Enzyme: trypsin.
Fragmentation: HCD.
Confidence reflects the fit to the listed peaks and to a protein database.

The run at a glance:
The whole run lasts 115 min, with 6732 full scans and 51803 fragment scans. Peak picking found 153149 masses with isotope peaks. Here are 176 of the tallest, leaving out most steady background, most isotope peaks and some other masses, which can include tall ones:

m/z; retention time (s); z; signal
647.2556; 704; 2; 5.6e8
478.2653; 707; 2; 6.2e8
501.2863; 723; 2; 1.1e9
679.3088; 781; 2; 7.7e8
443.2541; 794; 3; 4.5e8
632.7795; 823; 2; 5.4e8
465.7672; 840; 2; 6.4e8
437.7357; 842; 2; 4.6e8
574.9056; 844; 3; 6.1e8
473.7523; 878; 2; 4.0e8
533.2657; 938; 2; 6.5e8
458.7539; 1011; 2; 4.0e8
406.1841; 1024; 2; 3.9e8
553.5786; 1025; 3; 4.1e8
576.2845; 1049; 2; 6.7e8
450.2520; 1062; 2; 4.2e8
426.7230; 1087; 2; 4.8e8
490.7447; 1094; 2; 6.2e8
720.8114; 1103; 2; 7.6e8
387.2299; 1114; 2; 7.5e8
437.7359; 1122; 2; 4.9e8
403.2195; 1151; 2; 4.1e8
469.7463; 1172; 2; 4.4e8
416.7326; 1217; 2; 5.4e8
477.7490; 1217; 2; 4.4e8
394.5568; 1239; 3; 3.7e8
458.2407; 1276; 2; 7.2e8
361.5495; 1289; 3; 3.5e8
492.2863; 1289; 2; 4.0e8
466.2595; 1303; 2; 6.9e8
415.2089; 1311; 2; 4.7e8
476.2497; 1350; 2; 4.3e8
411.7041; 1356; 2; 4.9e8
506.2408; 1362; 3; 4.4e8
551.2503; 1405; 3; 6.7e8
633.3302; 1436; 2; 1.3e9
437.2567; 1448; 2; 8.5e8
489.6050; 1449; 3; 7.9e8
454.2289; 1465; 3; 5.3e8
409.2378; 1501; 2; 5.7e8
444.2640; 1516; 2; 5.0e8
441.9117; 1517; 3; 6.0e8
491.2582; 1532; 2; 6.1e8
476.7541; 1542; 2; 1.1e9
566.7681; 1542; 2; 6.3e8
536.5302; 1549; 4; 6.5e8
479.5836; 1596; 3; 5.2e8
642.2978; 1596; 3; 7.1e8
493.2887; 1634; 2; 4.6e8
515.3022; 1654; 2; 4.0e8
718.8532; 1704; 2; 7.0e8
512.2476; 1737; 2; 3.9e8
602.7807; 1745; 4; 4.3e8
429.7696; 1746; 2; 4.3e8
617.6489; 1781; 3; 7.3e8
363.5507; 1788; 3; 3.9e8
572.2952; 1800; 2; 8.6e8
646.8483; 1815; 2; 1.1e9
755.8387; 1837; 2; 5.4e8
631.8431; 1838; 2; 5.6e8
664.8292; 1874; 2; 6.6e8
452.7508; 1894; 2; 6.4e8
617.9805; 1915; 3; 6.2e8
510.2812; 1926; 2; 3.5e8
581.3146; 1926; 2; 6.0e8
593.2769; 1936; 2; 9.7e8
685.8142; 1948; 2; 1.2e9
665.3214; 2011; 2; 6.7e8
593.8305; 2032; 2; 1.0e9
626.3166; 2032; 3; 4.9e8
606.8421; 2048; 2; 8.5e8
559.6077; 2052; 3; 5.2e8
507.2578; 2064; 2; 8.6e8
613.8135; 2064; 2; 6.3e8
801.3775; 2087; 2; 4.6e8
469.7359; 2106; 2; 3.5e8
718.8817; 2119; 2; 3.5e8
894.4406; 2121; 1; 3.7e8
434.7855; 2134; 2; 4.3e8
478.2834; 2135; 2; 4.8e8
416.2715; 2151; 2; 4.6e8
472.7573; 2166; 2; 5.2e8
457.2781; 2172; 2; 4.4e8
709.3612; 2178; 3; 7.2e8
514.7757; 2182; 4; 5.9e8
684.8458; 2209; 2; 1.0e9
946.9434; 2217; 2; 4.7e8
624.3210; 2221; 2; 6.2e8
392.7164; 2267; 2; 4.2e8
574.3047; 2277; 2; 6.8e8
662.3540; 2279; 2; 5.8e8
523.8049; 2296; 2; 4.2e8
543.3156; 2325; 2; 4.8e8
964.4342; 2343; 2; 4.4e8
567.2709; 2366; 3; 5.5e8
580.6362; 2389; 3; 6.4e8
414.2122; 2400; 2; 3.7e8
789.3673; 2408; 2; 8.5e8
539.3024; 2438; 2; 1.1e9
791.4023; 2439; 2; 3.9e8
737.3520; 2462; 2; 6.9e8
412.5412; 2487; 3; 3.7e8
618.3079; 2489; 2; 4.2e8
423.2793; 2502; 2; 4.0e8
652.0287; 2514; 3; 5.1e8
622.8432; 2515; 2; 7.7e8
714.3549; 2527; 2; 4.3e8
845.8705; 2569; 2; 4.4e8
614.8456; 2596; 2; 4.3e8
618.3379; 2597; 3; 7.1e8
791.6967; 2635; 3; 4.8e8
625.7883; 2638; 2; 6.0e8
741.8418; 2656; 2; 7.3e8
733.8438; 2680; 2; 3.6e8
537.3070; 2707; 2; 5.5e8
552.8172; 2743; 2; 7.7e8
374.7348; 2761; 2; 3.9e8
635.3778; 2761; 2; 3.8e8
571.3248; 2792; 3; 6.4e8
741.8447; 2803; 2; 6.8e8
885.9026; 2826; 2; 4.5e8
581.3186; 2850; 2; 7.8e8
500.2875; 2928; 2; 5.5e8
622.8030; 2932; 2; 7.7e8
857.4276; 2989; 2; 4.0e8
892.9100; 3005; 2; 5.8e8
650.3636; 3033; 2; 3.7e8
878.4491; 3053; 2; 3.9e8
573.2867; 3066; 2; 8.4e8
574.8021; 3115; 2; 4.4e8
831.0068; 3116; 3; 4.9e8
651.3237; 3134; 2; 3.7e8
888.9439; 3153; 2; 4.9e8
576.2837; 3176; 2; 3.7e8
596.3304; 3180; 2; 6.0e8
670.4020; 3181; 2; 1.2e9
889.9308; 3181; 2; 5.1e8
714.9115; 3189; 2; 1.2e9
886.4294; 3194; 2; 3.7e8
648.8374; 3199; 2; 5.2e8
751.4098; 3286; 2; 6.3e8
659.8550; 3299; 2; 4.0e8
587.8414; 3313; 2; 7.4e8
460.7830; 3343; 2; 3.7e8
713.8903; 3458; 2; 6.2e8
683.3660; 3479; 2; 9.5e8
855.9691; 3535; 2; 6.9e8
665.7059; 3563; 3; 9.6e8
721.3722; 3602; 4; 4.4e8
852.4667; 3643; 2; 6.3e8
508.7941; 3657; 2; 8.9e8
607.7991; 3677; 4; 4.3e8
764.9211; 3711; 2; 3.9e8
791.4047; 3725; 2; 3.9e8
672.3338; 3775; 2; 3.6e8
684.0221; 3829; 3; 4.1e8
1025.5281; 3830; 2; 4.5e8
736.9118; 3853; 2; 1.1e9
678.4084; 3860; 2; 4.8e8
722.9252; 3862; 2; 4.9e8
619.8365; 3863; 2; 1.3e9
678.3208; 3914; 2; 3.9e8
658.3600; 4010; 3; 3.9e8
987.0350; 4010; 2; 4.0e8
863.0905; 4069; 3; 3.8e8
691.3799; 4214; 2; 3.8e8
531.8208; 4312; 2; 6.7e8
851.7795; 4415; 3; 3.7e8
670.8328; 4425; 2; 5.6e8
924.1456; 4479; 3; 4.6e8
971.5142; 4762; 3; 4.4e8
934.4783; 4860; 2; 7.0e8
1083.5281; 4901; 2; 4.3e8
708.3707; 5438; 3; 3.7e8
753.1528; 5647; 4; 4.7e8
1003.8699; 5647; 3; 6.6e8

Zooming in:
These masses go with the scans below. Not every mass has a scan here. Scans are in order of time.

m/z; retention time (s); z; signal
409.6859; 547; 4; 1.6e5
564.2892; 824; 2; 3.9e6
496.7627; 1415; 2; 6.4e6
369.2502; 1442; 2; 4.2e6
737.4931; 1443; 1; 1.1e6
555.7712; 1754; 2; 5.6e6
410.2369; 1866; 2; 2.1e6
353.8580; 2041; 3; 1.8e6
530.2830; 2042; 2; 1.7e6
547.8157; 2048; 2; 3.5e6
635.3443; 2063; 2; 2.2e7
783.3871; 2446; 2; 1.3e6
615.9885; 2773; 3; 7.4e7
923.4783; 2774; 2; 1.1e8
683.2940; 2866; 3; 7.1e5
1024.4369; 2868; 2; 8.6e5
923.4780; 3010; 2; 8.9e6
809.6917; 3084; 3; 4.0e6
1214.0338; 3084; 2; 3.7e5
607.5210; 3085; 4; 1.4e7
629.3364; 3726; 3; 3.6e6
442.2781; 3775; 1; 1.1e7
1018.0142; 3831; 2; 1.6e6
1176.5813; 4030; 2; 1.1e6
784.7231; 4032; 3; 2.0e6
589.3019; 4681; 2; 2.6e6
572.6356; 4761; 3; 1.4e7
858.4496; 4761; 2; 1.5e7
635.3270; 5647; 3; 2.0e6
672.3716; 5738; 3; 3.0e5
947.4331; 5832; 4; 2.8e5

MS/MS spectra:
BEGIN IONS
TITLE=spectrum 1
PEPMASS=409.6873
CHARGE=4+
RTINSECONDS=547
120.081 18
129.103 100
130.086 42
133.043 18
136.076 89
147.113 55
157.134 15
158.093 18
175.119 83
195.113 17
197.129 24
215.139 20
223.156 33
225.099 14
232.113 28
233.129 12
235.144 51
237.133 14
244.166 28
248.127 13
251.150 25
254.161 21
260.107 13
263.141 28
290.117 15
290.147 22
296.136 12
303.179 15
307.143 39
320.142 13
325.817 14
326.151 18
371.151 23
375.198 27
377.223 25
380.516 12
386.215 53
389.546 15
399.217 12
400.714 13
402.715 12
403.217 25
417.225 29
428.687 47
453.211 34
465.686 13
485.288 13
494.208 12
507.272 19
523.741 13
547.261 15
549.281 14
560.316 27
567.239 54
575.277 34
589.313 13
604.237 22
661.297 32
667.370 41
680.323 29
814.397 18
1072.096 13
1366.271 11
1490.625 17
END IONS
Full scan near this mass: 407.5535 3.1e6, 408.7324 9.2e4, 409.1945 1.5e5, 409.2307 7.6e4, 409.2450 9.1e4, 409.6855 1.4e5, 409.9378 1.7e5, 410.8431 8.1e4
Assigned peaks: {"y1 +R": 175.119, "y2 +D": 290.147, "y3 +Y": 453.211, "y7^3": 325.817, "b2 +RP": 254.161, "b3 +Y": 417.225, "b5 +ED": 661.297, "b8^2 +DRN": 523.741, "y1-NH3": 158.093, "b2-NH3": 237.133, "b3-H2O": 399.217, "imm(Y)": 136.076}
Leading candidate: RPYEDDRNHYDR - very high

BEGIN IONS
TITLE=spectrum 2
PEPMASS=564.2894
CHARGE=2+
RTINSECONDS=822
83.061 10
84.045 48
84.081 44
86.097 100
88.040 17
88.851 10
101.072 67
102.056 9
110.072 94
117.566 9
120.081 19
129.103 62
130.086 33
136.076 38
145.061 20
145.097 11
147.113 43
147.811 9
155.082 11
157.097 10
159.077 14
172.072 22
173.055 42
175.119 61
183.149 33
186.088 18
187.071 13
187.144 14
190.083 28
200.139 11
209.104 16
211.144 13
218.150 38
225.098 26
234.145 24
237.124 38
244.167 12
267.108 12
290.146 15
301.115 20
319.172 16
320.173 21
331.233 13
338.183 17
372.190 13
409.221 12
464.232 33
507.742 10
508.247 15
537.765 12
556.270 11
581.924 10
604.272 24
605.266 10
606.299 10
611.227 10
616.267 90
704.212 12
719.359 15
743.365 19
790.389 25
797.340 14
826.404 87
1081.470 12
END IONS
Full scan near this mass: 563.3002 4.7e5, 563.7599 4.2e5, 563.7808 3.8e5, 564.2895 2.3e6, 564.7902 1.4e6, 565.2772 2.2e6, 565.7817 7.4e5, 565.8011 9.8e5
Assigned peaks: {"y1 +K": 147.113, "y2 +A": 218.150, "y3 +I": 331.233, "y7": 719.359, "y8 +A": 790.389, "y9^2 +H": 464.232, "y10^2 +S": 507.742, "b3 +ISH": 338.183, "b4 +A": 409.221, "b8": 797.340, "y1-H2O": 129.103, "y1-NH3": 130.086, "y2-H2O": 200.139, "b3-H2O": 320.173, "imm(K-NH3)": 84.081, "imm(L/I)": 86.097, "imm(D)": 88.040, "imm(H)": 110.072}
Leading candidate: ISHASADDIAK - very high

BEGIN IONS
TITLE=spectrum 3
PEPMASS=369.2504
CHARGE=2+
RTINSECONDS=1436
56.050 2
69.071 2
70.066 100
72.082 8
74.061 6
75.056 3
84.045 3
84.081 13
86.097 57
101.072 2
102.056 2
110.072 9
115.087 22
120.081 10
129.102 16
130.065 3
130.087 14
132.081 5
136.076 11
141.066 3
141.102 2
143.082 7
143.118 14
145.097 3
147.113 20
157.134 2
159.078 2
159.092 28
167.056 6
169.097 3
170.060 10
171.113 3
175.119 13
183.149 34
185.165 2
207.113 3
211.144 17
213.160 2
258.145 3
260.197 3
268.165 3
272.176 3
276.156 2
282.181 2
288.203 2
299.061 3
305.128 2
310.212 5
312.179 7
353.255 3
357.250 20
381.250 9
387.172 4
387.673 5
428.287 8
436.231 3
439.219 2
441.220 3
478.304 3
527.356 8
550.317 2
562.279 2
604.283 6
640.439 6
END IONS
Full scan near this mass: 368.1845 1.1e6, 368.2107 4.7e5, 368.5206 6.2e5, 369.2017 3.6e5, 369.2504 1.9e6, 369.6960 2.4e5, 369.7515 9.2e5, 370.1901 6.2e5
Assigned peaks: {"y1 +K": 147.113, "y2 +I": 260.197, "y3 +P": 357.250, "y4 +A": 428.287, "y5 +V": 527.356, "y6 +L": 640.439, "b2 +PL": 211.144, "b3 +V": 310.212, "b4 +A": 381.250, "b5 +P": 478.304, "y1-H2O": 129.102, "y1-NH3": 130.087, "a2": 183.149, "a4": 353.255, "int(AP-CO)": 141.102, "int(VA-CO)": 143.118, "int(AP)": 169.097, "int(VA)": 171.113, "int(LV-CO)": 185.165, "int(LV)": 213.160, "int(VAP)": 268.165, "int(API)": 282.181, "imm(P)": 70.066, "imm(V)": 72.082, "imm(K-NH3)": 84.081, "imm(L/I)": 86.097}
Leading candidate: PLVAPIK - high

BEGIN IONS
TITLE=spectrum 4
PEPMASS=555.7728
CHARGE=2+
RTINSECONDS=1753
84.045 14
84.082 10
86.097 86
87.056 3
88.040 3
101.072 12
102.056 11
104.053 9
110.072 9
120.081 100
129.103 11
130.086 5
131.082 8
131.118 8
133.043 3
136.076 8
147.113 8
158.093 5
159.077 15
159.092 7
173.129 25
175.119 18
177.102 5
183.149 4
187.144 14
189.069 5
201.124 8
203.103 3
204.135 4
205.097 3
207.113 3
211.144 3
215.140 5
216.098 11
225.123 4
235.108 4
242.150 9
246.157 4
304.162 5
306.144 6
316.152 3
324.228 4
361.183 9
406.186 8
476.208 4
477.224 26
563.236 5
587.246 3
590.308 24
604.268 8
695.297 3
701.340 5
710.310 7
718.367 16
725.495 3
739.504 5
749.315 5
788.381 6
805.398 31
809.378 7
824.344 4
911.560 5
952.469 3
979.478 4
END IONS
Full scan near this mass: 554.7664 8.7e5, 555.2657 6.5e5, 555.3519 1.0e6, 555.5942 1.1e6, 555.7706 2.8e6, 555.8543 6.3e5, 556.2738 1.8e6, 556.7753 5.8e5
Assigned peaks: {"y1 +R": 175.119, "y2 +A": 246.157, "y3 +C[Carbamidomethyl]": 406.186, "y4 +A": 477.224, "y5 +L": 590.308, "y6 +Q": 718.367, "y7 +S": 805.398, "y8 +F": 952.469, "b2 +TG": 159.077, "b3 +F": 306.144, "y1-NH3": 158.093, "y6-NH3": 701.340, "a2": 131.082, "int(GF-CO)": 177.102, "int(GF)": 205.097, "int(FS-CO)": 207.113, "int(SQ)": 216.098, "int(FS)": 235.108, "int(QL)": 242.150, "imm(Q-NH3)": 84.045, "imm(L/I)": 86.097, "imm(Q)": 101.072, "imm(F)": 120.081, "imm(C(cam))": 133.043}
Leading candidate: TGFSQLAC[Carbamidomethyl]AR - very high

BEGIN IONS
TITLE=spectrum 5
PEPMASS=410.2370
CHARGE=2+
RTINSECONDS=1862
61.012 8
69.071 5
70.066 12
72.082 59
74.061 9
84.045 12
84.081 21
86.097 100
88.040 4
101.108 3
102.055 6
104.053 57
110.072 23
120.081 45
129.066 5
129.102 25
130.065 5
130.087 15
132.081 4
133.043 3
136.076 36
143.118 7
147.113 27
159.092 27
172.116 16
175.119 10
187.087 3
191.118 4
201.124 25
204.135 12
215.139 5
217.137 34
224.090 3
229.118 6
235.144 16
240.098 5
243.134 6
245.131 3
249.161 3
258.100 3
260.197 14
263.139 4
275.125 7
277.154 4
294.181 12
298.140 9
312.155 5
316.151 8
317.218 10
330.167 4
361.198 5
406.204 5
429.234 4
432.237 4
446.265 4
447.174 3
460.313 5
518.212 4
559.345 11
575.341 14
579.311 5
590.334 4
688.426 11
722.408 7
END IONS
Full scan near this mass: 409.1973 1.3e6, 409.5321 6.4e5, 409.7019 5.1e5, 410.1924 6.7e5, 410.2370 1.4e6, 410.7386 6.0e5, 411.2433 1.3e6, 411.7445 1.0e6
Assigned peaks: {"y1 +K": 147.113, "y2 +L": 260.197, "y4 +TV": 460.313, "y5 +D": 575.341, "y6 +L": 688.426, "b2 +ML": 245.131, "y1-H2O": 129.102, "y1-NH3": 130.087, "a2": 217.137, "int(TV)": 201.124, "int(LD)": 229.118, "int(DTV-H2O)": 298.140, "int(LDT-H2O)": 312.155, "int(DTV)": 316.151, "int(LDT)": 330.167, "int(LDTV)": 429.234, "imm(V)": 72.082, "imm(T)": 74.061, "imm(K-NH3)": 84.081, "imm(L/I)": 86.097, "imm(D)": 88.040, "imm(K)": 101.108, "imm(M)": 104.053}
Leading candidate: MLDTVLK - high

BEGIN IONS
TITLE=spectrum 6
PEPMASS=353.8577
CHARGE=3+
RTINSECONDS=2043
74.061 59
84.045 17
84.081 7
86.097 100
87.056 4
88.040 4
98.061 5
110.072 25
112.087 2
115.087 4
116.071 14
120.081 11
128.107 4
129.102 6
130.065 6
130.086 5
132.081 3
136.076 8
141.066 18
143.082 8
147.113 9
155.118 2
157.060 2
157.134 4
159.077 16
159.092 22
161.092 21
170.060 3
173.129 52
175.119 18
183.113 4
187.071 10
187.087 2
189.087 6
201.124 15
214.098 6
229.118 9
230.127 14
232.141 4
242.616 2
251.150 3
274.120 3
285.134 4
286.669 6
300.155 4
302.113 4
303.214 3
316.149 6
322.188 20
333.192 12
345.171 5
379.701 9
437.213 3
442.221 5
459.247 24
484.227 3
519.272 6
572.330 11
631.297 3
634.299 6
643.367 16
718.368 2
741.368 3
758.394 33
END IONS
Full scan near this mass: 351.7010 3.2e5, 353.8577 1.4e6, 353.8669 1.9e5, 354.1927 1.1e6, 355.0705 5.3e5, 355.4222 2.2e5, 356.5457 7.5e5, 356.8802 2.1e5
Assigned peaks: {"y1 +R": 175.119, "y2 +F": 322.188, "y3 +H": 459.247, "y3^2": 230.127, "y4 +L": 572.330, "y4^2": 286.669, "y5 +A": 643.367, "y6 +D": 758.394, "y6^2": 379.701, "b2 +TS": 189.087, "y3-NH3": 442.221, "y6-NH3": 741.368, "a1": 74.061, "a2": 161.092, "int(DA-CO)": 159.077, "int(SI-CO)": 173.129, "int(SI-H2O)": 183.113, "int(DA)": 187.071, "int(SI)": 201.124, "int(ID)": 229.118, "int(LH)": 251.150, "int(HF)": 285.134, "int(IDA)": 300.155, "int(SID)": 316.149, "int(DALH)": 437.213, "imm(L/I)": 86.097, "imm(D)": 88.040, "imm(H)": 110.072, "imm(R-NH3)": 112.087, "imm(F)": 120.081}
Leading candidate: TSIDALHFR - very high

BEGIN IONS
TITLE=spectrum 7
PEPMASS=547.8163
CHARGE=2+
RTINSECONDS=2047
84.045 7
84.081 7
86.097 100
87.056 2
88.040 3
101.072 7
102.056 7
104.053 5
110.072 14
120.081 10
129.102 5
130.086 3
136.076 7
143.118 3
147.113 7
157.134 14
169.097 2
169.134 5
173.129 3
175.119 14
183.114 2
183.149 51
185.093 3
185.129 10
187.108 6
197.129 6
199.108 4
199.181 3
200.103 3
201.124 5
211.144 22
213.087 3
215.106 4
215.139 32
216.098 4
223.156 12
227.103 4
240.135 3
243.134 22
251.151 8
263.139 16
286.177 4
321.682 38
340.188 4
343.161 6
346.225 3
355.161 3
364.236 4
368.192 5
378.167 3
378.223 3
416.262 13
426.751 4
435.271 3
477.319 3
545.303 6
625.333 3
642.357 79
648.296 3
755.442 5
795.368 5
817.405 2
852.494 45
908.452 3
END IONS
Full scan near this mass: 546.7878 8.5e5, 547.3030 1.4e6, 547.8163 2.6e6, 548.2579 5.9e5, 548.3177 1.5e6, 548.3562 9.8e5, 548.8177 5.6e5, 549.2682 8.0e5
Assigned peaks: {"y1 +R": 175.119, "y4 +GAI": 416.262, "y5 +E": 545.303, "y6 +P": 642.357, "y6^2": 321.682, "y7 +L": 755.442, "y7^2": 378.223, "y8 +P": 852.494, "y8^2": 426.751, "b2 +IE": 243.134, "b3 +P": 340.188, "y6-NH3": 625.333, "a2": 215.139, "int(AI-CO)": 157.134, "int(PL-CO)": 183.149, "int(AI)": 185.129, "int(EP-CO)": 199.108, "int(PL)": 211.144, "int(EP)": 227.103, "int(PEGA)": 355.161, "imm(E-H2O)": 84.045, "imm(L/I)": 86.097, "imm(E)": 102.056}
Leading candidate: IEPLPEGAIR - high

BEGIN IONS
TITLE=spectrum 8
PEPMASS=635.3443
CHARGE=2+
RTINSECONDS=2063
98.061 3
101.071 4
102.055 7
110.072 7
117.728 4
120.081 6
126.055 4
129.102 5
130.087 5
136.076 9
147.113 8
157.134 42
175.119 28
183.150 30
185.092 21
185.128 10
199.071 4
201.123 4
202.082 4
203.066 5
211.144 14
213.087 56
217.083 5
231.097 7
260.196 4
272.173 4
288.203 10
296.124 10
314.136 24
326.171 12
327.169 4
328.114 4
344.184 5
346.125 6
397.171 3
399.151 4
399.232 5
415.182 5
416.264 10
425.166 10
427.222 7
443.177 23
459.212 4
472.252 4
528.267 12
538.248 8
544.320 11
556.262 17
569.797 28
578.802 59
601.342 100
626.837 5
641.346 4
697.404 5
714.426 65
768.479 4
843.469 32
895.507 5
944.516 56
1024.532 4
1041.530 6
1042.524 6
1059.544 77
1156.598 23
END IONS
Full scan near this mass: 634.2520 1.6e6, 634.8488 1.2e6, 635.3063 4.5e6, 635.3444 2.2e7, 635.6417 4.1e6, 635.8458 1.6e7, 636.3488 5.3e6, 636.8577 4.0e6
Assigned peaks: {"y1 +R": 175.119, "y2 +I": 288.203, "y3 +Q": 416.264, "y4 +Q": 544.320, "y5 +G": 601.342, "y6 +L": 714.426, "y7 +E": 843.469, "y8 +T": 944.516, "y9 +D": 1059.544, "y10 +P": 1156.598, "y10^2": 578.802, "b2 +LP": 211.144, "b3 +D": 326.171, "b4 +T": 427.222, "b5 +E": 556.262, "y3-NH3": 399.232, "y6-NH3": 697.404, "y9-H2O": 1041.530, "y9-NH3": 1042.524, "y10-H2O^2": 569.797, "b5-H2O": 538.248, "a2": 183.150, "a5": 528.267, "prec-NH3^2": 626.837, "int(PD-CO)": 185.092, "int(DT-H2O)": 199.071, "int(PD)": 213.087, "int(DT)": 217.083, "int(TE)": 231.097, "int(PDT-H2O)": 296.124, "int(PDT)": 314.136, "int(DTE-H2O)": 328.114, "int(TEL)": 344.184, "int(DTE)": 346.125, "int(PDTE)": 443.177, "int(DTEL)": 459.212, "imm(Q)": 101.071, "imm(E)": 102.055}
Leading candidate: LPDTELGQQIR - very high

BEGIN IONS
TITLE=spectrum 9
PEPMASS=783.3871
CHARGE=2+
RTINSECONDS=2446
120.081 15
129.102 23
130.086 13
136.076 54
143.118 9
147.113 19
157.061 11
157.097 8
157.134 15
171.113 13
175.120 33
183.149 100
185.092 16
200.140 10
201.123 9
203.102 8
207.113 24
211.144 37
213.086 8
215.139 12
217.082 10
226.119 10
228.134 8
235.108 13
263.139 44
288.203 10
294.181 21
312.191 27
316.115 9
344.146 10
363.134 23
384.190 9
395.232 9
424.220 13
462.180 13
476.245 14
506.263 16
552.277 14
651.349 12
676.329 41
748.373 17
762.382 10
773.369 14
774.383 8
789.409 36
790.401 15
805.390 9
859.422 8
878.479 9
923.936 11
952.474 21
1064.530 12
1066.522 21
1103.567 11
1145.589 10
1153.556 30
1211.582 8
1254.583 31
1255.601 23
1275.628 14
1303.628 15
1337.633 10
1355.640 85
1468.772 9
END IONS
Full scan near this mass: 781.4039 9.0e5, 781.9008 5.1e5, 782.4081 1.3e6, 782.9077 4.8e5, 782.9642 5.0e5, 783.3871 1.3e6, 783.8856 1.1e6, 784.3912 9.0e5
Assigned peaks: {"y1 +R": 175.120, "y4 +SVD": 476.245, "y6 +AE": 676.329, "y7 +L": 789.409, "y8 +Y": 952.474, "y9 +N": 1066.522, "y10 +S": 1153.556, "y11 +T": 1254.583, "y12 +T": 1355.640, "b2 +PI": 211.144, "b3 +T": 312.191, "y12-H2O": 1337.633, "b3-H2O": 294.181, "b4-H2O": 395.232, "a2": 183.149, "prec-H2O^2": 774.383, "int(TT-H2O)": 185.092, "int(TT)": 203.102, "int(IT)": 215.139, "int(ES)": 217.082, "imm(Y)": 136.076}
Leading candidate: PITTSNYLAESVDR - high

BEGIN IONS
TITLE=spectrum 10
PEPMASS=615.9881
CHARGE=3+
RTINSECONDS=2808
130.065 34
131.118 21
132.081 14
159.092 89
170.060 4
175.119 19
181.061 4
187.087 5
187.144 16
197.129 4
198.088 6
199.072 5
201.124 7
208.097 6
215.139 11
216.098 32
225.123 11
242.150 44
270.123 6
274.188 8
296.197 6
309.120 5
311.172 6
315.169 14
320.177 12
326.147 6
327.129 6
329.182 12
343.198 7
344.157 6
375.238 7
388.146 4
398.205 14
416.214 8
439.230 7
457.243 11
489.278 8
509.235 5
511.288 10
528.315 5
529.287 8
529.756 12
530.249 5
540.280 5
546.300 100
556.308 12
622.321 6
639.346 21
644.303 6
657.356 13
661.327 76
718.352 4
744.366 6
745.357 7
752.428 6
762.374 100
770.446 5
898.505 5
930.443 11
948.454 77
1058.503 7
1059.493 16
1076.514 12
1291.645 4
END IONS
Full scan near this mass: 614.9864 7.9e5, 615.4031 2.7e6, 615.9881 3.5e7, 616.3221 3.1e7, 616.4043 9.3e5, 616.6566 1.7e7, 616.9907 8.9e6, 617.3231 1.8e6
Assigned peaks: {"y1 +R": 175.119, "y2 +V": 274.188, "y3 +T": 375.238, "y4 +N": 489.278, "y5 +G": 546.300, "y6 +D": 661.327, "y7 +T": 762.374, "y8 +W": 948.454, "y9 +Q": 1076.514, "b2 +LQ": 242.150, "b3 +S": 329.182, "b4 +Q": 457.243, "b5 +V": 556.308, "b6 +T": 657.356, "b7 +L": 770.446, "b8 +Q": 898.505, "y6-NH3": 644.303, "y7-H2O": 744.366, "y8-H2O": 930.443, "y9-H2O": 1058.503, "y9-NH3": 1059.493, "y9-H2O^2": 529.756, "y9-NH3^2": 530.249, "b2-NH3": 225.123, "b3-H2O": 311.172, "b4-H2O": 439.230, "b6-H2O": 639.346, "b7-H2O": 752.428, "a5": 528.315, "int(TL-CO)": 187.144, "int(TL-H2O)": 197.129, "int(QS-H2O)": 198.088, "int(VT)": 201.124, "int(TL)": 215.139, "int(QS)": 216.098, "int(SQV)": 315.169, "int(QSQ-H2O)": 326.147, "int(TLQ)": 343.198, "int(QSQ)": 344.157, "int(TDGN)": 388.146, "int(SQVT)": 416.214, "imm(W)": 159.092}
Leading candidate: LQSQVTLQWTDGNTVR - very high

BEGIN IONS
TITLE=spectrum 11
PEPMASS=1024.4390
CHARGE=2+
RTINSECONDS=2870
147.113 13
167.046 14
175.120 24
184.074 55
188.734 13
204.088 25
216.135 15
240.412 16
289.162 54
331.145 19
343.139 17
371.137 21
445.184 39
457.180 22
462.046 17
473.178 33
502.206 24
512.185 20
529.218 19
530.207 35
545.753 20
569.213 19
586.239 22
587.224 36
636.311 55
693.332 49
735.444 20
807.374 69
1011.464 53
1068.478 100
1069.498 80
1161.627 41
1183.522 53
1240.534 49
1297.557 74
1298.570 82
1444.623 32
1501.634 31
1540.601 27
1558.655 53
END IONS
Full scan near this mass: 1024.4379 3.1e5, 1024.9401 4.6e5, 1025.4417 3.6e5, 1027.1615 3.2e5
Assigned peaks: {"y1 +R": 175.120, "y3 +GG": 289.162, "y6 +PSY": 636.311, "y7 +G": 693.332, "y9 +GG": 807.374, "y11 +GF": 1011.464, "y12 +G": 1068.478, "y13 +N[Deamidated]": 1183.522, "y14 +G": 1240.534, "y15 +G": 1297.557, "y16 +F": 1444.623, "y17 +G": 1501.634, "y18 +G": 1558.655, "b6-NH3": 473.178, "b7-H2O": 529.218, "b8-H2O": 586.239, "b8-NH3": 587.224, "y15 13C": 1298.570}
Leading candidate: GGFGGNGGFGGN[Deamidated]GGFGGGPSYGGR - very high

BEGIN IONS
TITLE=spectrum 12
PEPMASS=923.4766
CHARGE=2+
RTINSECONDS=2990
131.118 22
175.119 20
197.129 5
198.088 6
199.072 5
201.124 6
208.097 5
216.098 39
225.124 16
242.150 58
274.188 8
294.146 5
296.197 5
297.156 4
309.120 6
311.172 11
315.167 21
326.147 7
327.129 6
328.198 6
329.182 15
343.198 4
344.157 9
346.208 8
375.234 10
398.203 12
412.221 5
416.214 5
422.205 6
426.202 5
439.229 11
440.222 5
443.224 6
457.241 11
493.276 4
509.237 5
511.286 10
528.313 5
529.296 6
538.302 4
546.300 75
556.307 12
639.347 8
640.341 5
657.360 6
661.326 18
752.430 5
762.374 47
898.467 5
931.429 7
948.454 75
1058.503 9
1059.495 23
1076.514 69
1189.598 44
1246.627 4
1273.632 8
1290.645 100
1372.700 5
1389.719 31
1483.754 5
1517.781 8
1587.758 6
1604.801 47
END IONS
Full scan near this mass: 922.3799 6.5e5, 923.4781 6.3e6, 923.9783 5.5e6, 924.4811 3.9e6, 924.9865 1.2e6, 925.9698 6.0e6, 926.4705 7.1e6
The same neutral mass as scan 10, at another charge, but 3 min later. Recurring here: that scan's y1, y2, y3, y5, y6, y7, y8 and y9.
Assigned peaks: {"y1 +R": 175.119, "y2 +V": 274.188, "y3 +T": 375.234, "y5 +GN": 546.300, "y6 +D": 661.326, "y7 +T": 762.374, "y8 +W": 948.454, "y9 +Q": 1076.514, "y10 +L": 1189.598, "y11 +T": 1290.645, "y12 +V": 1389.719, "y13 +Q": 1517.781, "y14 +S": 1604.801, "b2 +LQ": 242.150, "b3 +S": 329.182, "b4 +Q": 457.241, "b5 +V": 556.307, "b6 +T": 657.360, "y8-NH3": 931.429, "y9-H2O": 1058.503, "y9-NH3": 1059.495, "y12-NH3": 1372.700, "b2-NH3": 225.124, "b3-H2O": 311.172, "b4-H2O": 439.229, "b5-H2O": 538.302, "b6-H2O": 639.347, "b7-H2O": 752.430, "a5": 528.313, "int(QS-H2O)": 198.088, "int(VT)": 201.124, "int(QS)": 216.098, "int(SQV-H2O)": 297.156, "int(SQV)": 315.167, "int(QSQ-H2O)": 326.147, "int(TLQ)": 343.198, "int(QSQ)": 344.157, "int(SQVT)": 416.214, "int(QSQV)": 443.224}
Leading candidate: LQSQVTLQWTDGNTVR - very high

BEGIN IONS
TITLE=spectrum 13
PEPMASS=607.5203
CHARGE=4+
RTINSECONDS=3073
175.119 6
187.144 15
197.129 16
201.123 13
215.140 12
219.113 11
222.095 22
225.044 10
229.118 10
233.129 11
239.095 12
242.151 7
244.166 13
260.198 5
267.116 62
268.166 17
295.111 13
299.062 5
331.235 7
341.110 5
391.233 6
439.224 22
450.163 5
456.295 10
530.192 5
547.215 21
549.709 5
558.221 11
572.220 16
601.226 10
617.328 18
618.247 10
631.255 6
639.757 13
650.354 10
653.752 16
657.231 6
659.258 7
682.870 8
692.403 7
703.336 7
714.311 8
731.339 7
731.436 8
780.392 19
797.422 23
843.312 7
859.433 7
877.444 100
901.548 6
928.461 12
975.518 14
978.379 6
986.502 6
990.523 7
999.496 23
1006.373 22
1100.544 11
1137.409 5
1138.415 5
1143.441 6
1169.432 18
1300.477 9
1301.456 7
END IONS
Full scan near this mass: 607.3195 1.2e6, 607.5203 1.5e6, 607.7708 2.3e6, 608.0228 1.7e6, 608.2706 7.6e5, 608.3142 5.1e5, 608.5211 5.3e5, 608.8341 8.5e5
Assigned peaks: {"y2 +IK": 260.198, "y3 +A": 331.235, "y6 +GND": 617.328, "y7 +Y": 780.392, "y8 +P": 877.444, "y8^2": 439.224, "y9 +I": 990.523, "b2 +MY": 295.111, "b9": 1137.409, "b10 +Y": 1300.477, "y8-H2O": 859.433, "a2": 267.116, "int(YGND)": 450.163, "int(PYGND)": 547.215, "b9 13C": 1138.415}
Leading candidate: MYMSEHGDWYHIPYGNDAIK - high
Probably mixed in: ITAMFSATFPK (2+), giving b2 215.140, y2 244.166, y3 391.233, y6 650.354, y7 797.422, y8 928.461, y9 999.496, y10 1100.544

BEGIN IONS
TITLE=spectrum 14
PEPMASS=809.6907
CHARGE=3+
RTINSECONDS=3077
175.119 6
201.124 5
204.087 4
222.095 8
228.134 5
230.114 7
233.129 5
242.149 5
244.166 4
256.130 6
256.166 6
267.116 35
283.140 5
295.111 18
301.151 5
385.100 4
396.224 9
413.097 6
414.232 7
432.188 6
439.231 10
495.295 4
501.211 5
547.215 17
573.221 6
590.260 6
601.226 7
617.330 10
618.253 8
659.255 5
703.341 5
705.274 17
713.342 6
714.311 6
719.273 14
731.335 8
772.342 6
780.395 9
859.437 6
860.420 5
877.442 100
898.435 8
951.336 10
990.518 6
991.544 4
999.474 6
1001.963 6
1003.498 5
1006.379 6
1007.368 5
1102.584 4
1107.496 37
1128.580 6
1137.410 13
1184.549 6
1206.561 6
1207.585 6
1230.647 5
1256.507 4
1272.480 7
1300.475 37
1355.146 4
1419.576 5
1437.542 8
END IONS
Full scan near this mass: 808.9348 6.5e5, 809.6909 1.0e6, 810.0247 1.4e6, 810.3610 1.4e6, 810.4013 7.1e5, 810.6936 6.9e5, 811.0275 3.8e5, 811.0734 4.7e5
The same neutral mass as scan 13, at another charge and at about the same time. Recurring here: scan 13's b2, b9, b10, y6, y7, y8, y8^2 and y9.
Assigned peaks: {"y6": 617.330, "y7 +Y": 780.395, "y8 +P": 877.442, "y8^2": 439.231, "y9 +I": 990.518, "b2 +MY": 295.111, "b8": 951.336, "b9 +W": 1137.410, "b10 +Y": 1300.475, "b11 +H": 1437.542, "b11^2": 719.273, "y8-H2O": 859.437, "y8-NH3": 860.420, "a2": 267.116, "a10": 1272.480, "int(PYGN)": 432.188, "int(PYGND)": 547.215, "int(PYGNDA)": 618.253}
Leading candidate: MYMSEHGDWYHIPYGNDAIK - high
Probably mixed in: TAGALVPDSFDDLGNK (2+), giving b3 230.114, b4 301.151, b5 414.232, y10 1107.496, y11 1206.561

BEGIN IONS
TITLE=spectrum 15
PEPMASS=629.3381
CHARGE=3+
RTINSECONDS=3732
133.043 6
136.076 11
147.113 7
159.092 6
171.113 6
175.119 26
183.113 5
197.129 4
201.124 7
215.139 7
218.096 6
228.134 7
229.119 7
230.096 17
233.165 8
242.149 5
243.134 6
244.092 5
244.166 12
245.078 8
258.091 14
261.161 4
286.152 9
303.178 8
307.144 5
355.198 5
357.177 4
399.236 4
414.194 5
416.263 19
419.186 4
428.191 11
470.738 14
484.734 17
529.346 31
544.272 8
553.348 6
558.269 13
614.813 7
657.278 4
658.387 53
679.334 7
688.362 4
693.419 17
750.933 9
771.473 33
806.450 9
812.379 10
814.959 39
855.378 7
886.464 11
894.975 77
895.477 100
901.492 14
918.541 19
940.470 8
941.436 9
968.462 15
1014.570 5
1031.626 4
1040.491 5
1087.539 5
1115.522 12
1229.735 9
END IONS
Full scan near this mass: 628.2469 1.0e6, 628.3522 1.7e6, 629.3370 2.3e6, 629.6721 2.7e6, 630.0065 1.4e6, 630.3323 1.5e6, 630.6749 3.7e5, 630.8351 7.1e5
Assigned peaks: {"y1 +R": 175.119, "y2 +Q": 303.178, "y3 +I": 416.263, "y4 +I": 529.346, "y5 +E": 658.387, "y6 +L": 771.473, "y7 +F": 918.541, "y8 +L": 1031.626, "y10 +PT": 1229.735, "y11^2 +R": 693.419, "y12^2 +D": 750.933, "y13^2 +Q": 814.959, "y14^2 +C[Carbamidomethyl]": 894.975, "b2 +PC[Carbamidomethyl]": 258.091, "b5 +QDR": 657.278, "b7 +PT": 855.378, "b7^2": 428.191, "b8 +L": 968.462, "b8^2": 484.734, "b9 +F": 1115.522, "b9^2": 558.269, "b10^2 +L": 614.813, "b11^2 +E": 679.334, "y2-NH3": 286.152, "y3-NH3": 399.236, "y13-NH3^2": 806.450, "y14-NH3^2": 886.464, "b7-H2O^2": 419.186, "a2": 230.096, "a8": 940.470, "a9": 1087.539, "int(TL-H2O)": 197.129, "int(TL)": 215.139, "int(LF-CO)": 233.165, "int(IQ)": 242.149, "int(LE)": 243.134, "int(QD)": 244.092, "int(LF)": 261.161, "imm(C(cam))": 133.043, "y14^2 13C": 895.477}
Leading candidate: PC[Carbamidomethyl]QDRPTLFLEIIQR - very high

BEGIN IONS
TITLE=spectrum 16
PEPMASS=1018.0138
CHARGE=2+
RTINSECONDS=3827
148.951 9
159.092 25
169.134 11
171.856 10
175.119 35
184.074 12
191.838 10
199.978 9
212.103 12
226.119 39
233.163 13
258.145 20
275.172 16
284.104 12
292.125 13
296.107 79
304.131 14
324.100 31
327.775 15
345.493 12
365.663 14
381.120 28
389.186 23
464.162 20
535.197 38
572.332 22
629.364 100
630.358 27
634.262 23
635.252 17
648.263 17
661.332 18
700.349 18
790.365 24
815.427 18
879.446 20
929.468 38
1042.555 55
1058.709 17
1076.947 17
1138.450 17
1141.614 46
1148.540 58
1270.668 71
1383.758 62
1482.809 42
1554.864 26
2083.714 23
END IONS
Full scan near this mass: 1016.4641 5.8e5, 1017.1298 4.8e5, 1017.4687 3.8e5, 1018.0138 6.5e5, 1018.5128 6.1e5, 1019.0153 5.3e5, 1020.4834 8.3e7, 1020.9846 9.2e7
Assigned peaks: {"y2 +QK": 275.172, "y5 +PSI": 572.332, "y6 +G": 629.364, "y8 +AD": 815.427, "y9 +N": 929.468, "y10 +L": 1042.555, "y11 +V": 1141.614, "y12 +E": 1270.668, "y13 +L": 1383.758, "y14 +V": 1482.809, "b2 +C[Carbamidomethyl]Y": 324.100, "b3 +G": 381.120, "y2-NH3": 258.145, "b4-H2O": 464.162, "b5-H2O": 535.197, "b6-H2O": 634.262, "a2": 296.107}
Leading candidate: C[Carbamidomethyl]YGTAVLEVLNADGPSIQK - very high

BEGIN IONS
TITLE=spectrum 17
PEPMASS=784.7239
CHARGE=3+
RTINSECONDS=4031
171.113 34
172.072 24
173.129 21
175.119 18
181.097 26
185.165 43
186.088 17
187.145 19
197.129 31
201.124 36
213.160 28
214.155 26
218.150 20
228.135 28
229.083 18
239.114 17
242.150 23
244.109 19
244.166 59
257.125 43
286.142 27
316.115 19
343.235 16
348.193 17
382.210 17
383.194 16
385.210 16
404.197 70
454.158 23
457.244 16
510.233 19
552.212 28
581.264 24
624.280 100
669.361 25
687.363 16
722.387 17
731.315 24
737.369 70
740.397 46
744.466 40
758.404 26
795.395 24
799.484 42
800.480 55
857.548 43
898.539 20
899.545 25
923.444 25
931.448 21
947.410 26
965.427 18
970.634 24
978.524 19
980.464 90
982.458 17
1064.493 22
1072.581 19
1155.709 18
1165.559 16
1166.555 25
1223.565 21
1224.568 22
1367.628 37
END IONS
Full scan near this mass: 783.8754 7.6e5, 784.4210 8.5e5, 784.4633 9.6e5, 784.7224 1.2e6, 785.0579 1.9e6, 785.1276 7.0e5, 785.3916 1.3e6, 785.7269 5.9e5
Assigned peaks: {"y2 +PK": 244.166, "y3 +C[Carbamidomethyl]": 404.197, "y5 +GY": 624.280, "y6 +L": 737.369, "y7 +W": 923.444, "y8 +G": 980.464, "y9 +W": 1166.555, "y10 +G": 1223.565, "y12 +GS": 1367.628, "b2 +QL": 242.150, "b7": 687.363, "b8 +A": 758.404, "b4-H2O": 382.210, "b4-NH3": 383.194, "b7-H2O": 669.361, "b8-H2O": 740.397, "a2": 214.155, "y10 13C": 1224.568}
Leading candidate: QLSASTVAVQGSGWGWLGYC[Carbamidomethyl]PK - very high

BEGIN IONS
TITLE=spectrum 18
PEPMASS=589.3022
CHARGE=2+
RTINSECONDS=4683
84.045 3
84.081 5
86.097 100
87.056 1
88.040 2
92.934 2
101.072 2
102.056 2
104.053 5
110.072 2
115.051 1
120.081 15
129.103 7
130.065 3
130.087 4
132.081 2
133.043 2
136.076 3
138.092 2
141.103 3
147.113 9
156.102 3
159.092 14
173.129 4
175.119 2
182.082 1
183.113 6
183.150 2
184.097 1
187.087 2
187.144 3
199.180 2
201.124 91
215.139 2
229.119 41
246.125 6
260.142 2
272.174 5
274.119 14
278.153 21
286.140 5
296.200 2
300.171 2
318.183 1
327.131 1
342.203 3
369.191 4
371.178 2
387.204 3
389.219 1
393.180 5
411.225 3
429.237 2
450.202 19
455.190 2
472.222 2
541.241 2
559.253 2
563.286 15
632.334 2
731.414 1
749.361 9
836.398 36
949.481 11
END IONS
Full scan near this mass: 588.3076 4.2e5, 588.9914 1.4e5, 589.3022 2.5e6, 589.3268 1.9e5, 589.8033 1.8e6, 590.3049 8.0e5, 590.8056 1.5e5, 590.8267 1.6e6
Assigned peaks: {"y1 +K": 147.113, "y2 +M": 278.153, "y3 +D": 393.180, "y4 +G": 450.202, "y5 +I": 563.286, "y6 +W": 749.361, "y7 +S": 836.398, "y8 +I": 949.481, "b2 +DL": 229.119, "b3 +I": 342.203, "b4 +S": 429.237, "y1-H2O": 129.103, "y1-NH3": 130.087, "y2-H2O": 260.142, "b4-H2O": 411.225, "a1": 88.040, "a2": 201.124, "int(SW-CO)": 246.125, "int(WI-CO)": 272.174, "int(SW)": 274.119, "int(IGD)": 286.140, "int(WI)": 300.171, "int(ISW-H2O)": 369.191, "int(ISW)": 387.204, "int(WIGD)": 472.222, "imm(K-NH3)": 84.081, "imm(L/I)": 86.097, "imm(M)": 104.053, "imm(W)": 159.092}
Leading candidate: DLISWIGDMK - very high

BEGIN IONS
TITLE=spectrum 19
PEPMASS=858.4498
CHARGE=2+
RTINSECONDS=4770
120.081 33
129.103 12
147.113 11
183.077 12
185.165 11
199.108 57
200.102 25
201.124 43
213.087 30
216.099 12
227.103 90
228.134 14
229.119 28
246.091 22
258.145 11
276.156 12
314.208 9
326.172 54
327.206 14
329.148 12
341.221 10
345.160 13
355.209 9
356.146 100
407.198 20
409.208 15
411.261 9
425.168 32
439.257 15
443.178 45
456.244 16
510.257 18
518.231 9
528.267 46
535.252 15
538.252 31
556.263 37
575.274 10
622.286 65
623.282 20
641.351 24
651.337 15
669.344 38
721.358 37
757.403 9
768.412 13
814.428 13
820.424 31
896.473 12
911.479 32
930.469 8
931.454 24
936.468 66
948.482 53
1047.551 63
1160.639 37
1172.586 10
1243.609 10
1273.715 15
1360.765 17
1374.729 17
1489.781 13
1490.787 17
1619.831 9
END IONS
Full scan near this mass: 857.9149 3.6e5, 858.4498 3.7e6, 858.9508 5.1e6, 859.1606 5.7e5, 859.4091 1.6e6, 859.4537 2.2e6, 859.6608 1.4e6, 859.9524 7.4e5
Assigned peaks: {"y1 +K": 147.113, "y2 +E": 276.156, "y3 +M": 407.198, "y4 +Q": 535.252, "y5 +S": 622.286, "y6 +V": 721.358, "y7 +V": 820.424, "y8 +Q": 948.482, "y9 +V": 1047.551, "y10 +L": 1160.639, "y11 +L": 1273.715, "y12 +S": 1360.765, "y13 +E": 1489.781, "b2 +PE": 227.103, "b3 +E": 356.146, "b4 +S": 443.178, "b5 +L": 556.263, "b6 +L": 669.344, "b7 +V": 768.412, "b8 +Q": 896.473, "y1-H2O": 129.103, "y2-H2O": 258.145, "y4-NH3": 518.231, "y8-H2O": 930.469, "y8-NH3": 931.454, "b4-H2O": 425.168, "b5-H2O": 538.252, "b6-H2O": 651.337, "a2": 199.108, "a5": 528.267, "a6": 641.351, "int(SL)": 201.124, "int(SQ)": 216.099, "int(VQ)": 228.134, "int(SLL)": 314.208, "int(LVQ)": 341.221, "y13 13C": 1490.787}
Leading candidate: PEESLLVQVVSQMEK - very high

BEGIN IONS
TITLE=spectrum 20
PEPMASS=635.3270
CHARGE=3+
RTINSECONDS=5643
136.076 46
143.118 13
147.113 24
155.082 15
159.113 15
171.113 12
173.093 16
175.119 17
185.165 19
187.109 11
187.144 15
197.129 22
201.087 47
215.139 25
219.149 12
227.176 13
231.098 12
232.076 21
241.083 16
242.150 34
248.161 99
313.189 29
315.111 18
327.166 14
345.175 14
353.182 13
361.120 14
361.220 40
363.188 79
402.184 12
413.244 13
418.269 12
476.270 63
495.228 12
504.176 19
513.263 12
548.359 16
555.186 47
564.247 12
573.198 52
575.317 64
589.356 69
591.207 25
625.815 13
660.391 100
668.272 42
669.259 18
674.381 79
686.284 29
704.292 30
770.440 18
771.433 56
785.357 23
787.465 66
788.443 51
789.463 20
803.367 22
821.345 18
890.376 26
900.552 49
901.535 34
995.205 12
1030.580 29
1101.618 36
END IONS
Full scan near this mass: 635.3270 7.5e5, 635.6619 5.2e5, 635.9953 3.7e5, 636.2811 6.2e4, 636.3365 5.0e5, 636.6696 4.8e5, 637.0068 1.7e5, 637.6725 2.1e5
Assigned peaks: {"y1 +K": 147.113, "y2 +T": 248.161, "y3 +D": 363.188, "y4 +L": 476.270, "y5 +L": 589.356, "y6 +A": 660.391, "y7 +Q": 788.443, "y8 +L": 901.535, "y9 +E": 1030.580, "y10 +A": 1101.618, "b5": 591.207, "b6 +L": 704.292, "b7 +V": 803.367, "y3-H2O": 345.175, "y3-H2O^2": 173.093, "y7-H2O": 770.440, "y7-NH3": 771.433, "b2-H2O": 241.083, "b5-H2O": 573.198, "b6-H2O": 686.284, "b7-H2O": 785.357, "a2": 231.098, "int(VA-CO)": 143.118, "int(VA)": 171.113, "int(TL-CO)": 187.144, "int(TL-H2O)": 197.129, "int(AE)": 201.087, "int(TL)": 215.139, "int(LL)": 227.176, "int(CQ)": 232.076, "int(LQ)": 242.150, "int(LQA)": 313.189, "int(ECQ)": 361.120}
Leading candidate: EECQTLVAELQALLDTK - very high

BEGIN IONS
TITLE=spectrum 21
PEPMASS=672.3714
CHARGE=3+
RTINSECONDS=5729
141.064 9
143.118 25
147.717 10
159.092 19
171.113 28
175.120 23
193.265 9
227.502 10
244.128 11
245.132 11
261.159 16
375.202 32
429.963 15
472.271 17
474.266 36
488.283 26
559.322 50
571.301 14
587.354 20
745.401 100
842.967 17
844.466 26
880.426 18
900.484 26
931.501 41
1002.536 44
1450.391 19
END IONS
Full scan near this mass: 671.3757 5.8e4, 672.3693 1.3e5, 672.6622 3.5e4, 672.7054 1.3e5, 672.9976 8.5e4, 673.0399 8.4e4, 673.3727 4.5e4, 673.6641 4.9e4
Assigned peaks: {"y1 +R": 175.120, "y4 +ALE": 488.283, "y5 +A": 559.322, "y6 +W": 745.401, "y7 +V": 844.466, "y8 +S": 931.501, "y9 +A": 1002.536, "b2 +AV": 171.113, "b10": 900.484, "a2": 143.118, "imm(W)": 159.092}
Leading candidate: AVASNVSSALIASVWAALER - high

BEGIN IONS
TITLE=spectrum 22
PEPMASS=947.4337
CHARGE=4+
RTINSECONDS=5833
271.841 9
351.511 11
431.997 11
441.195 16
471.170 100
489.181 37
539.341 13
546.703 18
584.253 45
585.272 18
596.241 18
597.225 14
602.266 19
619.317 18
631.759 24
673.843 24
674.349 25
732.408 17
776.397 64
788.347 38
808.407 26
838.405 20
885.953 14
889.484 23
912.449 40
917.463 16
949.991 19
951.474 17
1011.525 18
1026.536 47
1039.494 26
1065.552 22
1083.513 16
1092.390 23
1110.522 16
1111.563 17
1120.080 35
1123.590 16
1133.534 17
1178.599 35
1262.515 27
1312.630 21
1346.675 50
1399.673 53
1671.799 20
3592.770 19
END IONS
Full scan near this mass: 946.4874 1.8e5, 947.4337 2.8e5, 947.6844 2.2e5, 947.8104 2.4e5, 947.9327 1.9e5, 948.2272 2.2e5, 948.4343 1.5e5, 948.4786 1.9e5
Assigned peaks: {"y9": 912.449, "y13": 1312.630, "y14 +S": 1399.673, "y16^2 +YI": 838.405, "y18^2 +AS": 917.463, "y20^2 +DE": 1039.494, "b10": 1092.390, "b12 +VA": 1262.515, "y12-H2O^2": 619.317}
Leading candidate: FGDPDEC[Carbamidomethyl]AEAVAFLVSDEASYISGETIGINGGMHAR with an M+1 precursor - low

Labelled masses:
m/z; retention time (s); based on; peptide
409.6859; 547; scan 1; RPYEDDRNHYDR
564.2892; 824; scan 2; ISHASADDIAK
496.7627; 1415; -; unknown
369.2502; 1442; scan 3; PLVAPIK
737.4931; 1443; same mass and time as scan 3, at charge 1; PLVAPIK
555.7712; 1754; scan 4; TGFSQLAC[Carbamidomethyl]AR
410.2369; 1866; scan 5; MLDTVLK
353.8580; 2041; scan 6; TSIDALHFR
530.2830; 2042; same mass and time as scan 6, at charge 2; TSIDALHFR
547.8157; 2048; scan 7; IEPLPEGAIR
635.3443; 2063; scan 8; LPDTELGQQIR
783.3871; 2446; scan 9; PITTSNYLAESVDR
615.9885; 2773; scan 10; LQSQVTLQWTDGNTVR
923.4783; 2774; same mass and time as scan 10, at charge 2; LQSQVTLQWTDGNTVR
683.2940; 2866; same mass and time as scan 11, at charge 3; GGFGGNGGFGGN[Deamidated]GGFGGGPSYGGR
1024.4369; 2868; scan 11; GGFGGNGGFGGN[Deamidated]GGFGGGPSYGGR
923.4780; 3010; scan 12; LQSQVTLQWTDGNTVR
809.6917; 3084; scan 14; MYMSEHGDWYHIPYGNDAIK
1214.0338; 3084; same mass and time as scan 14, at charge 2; MYMSEHGDWYHIPYGNDAIK
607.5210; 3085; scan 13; MYMSEHGDWYHIPYGNDAIK
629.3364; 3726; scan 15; PC[Carbamidomethyl]QDRPTLFLEIIQR
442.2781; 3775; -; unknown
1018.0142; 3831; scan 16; C[Carbamidomethyl]YGTAVLEVLNADGPSIQK
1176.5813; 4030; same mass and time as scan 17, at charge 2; QLSASTVAVQGSGWGWLGYC[Carbamidomethyl]PK
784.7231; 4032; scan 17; QLSASTVAVQGSGWGWLGYC[Carbamidomethyl]PK
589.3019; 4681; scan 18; DLISWIGDMK
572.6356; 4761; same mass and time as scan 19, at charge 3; PEESLLVQVVSQMEK
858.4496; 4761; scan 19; PEESLLVQVVSQMEK
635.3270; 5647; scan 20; EECQTLVAELQALLDTK
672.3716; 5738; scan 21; AVASNVSSALIASVWAALER
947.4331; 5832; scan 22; FGDPDEC[Carbamidomethyl]AEAVAFLVSDEASYISGETIGINGGMHAR with an M+1 precursor (uncertain)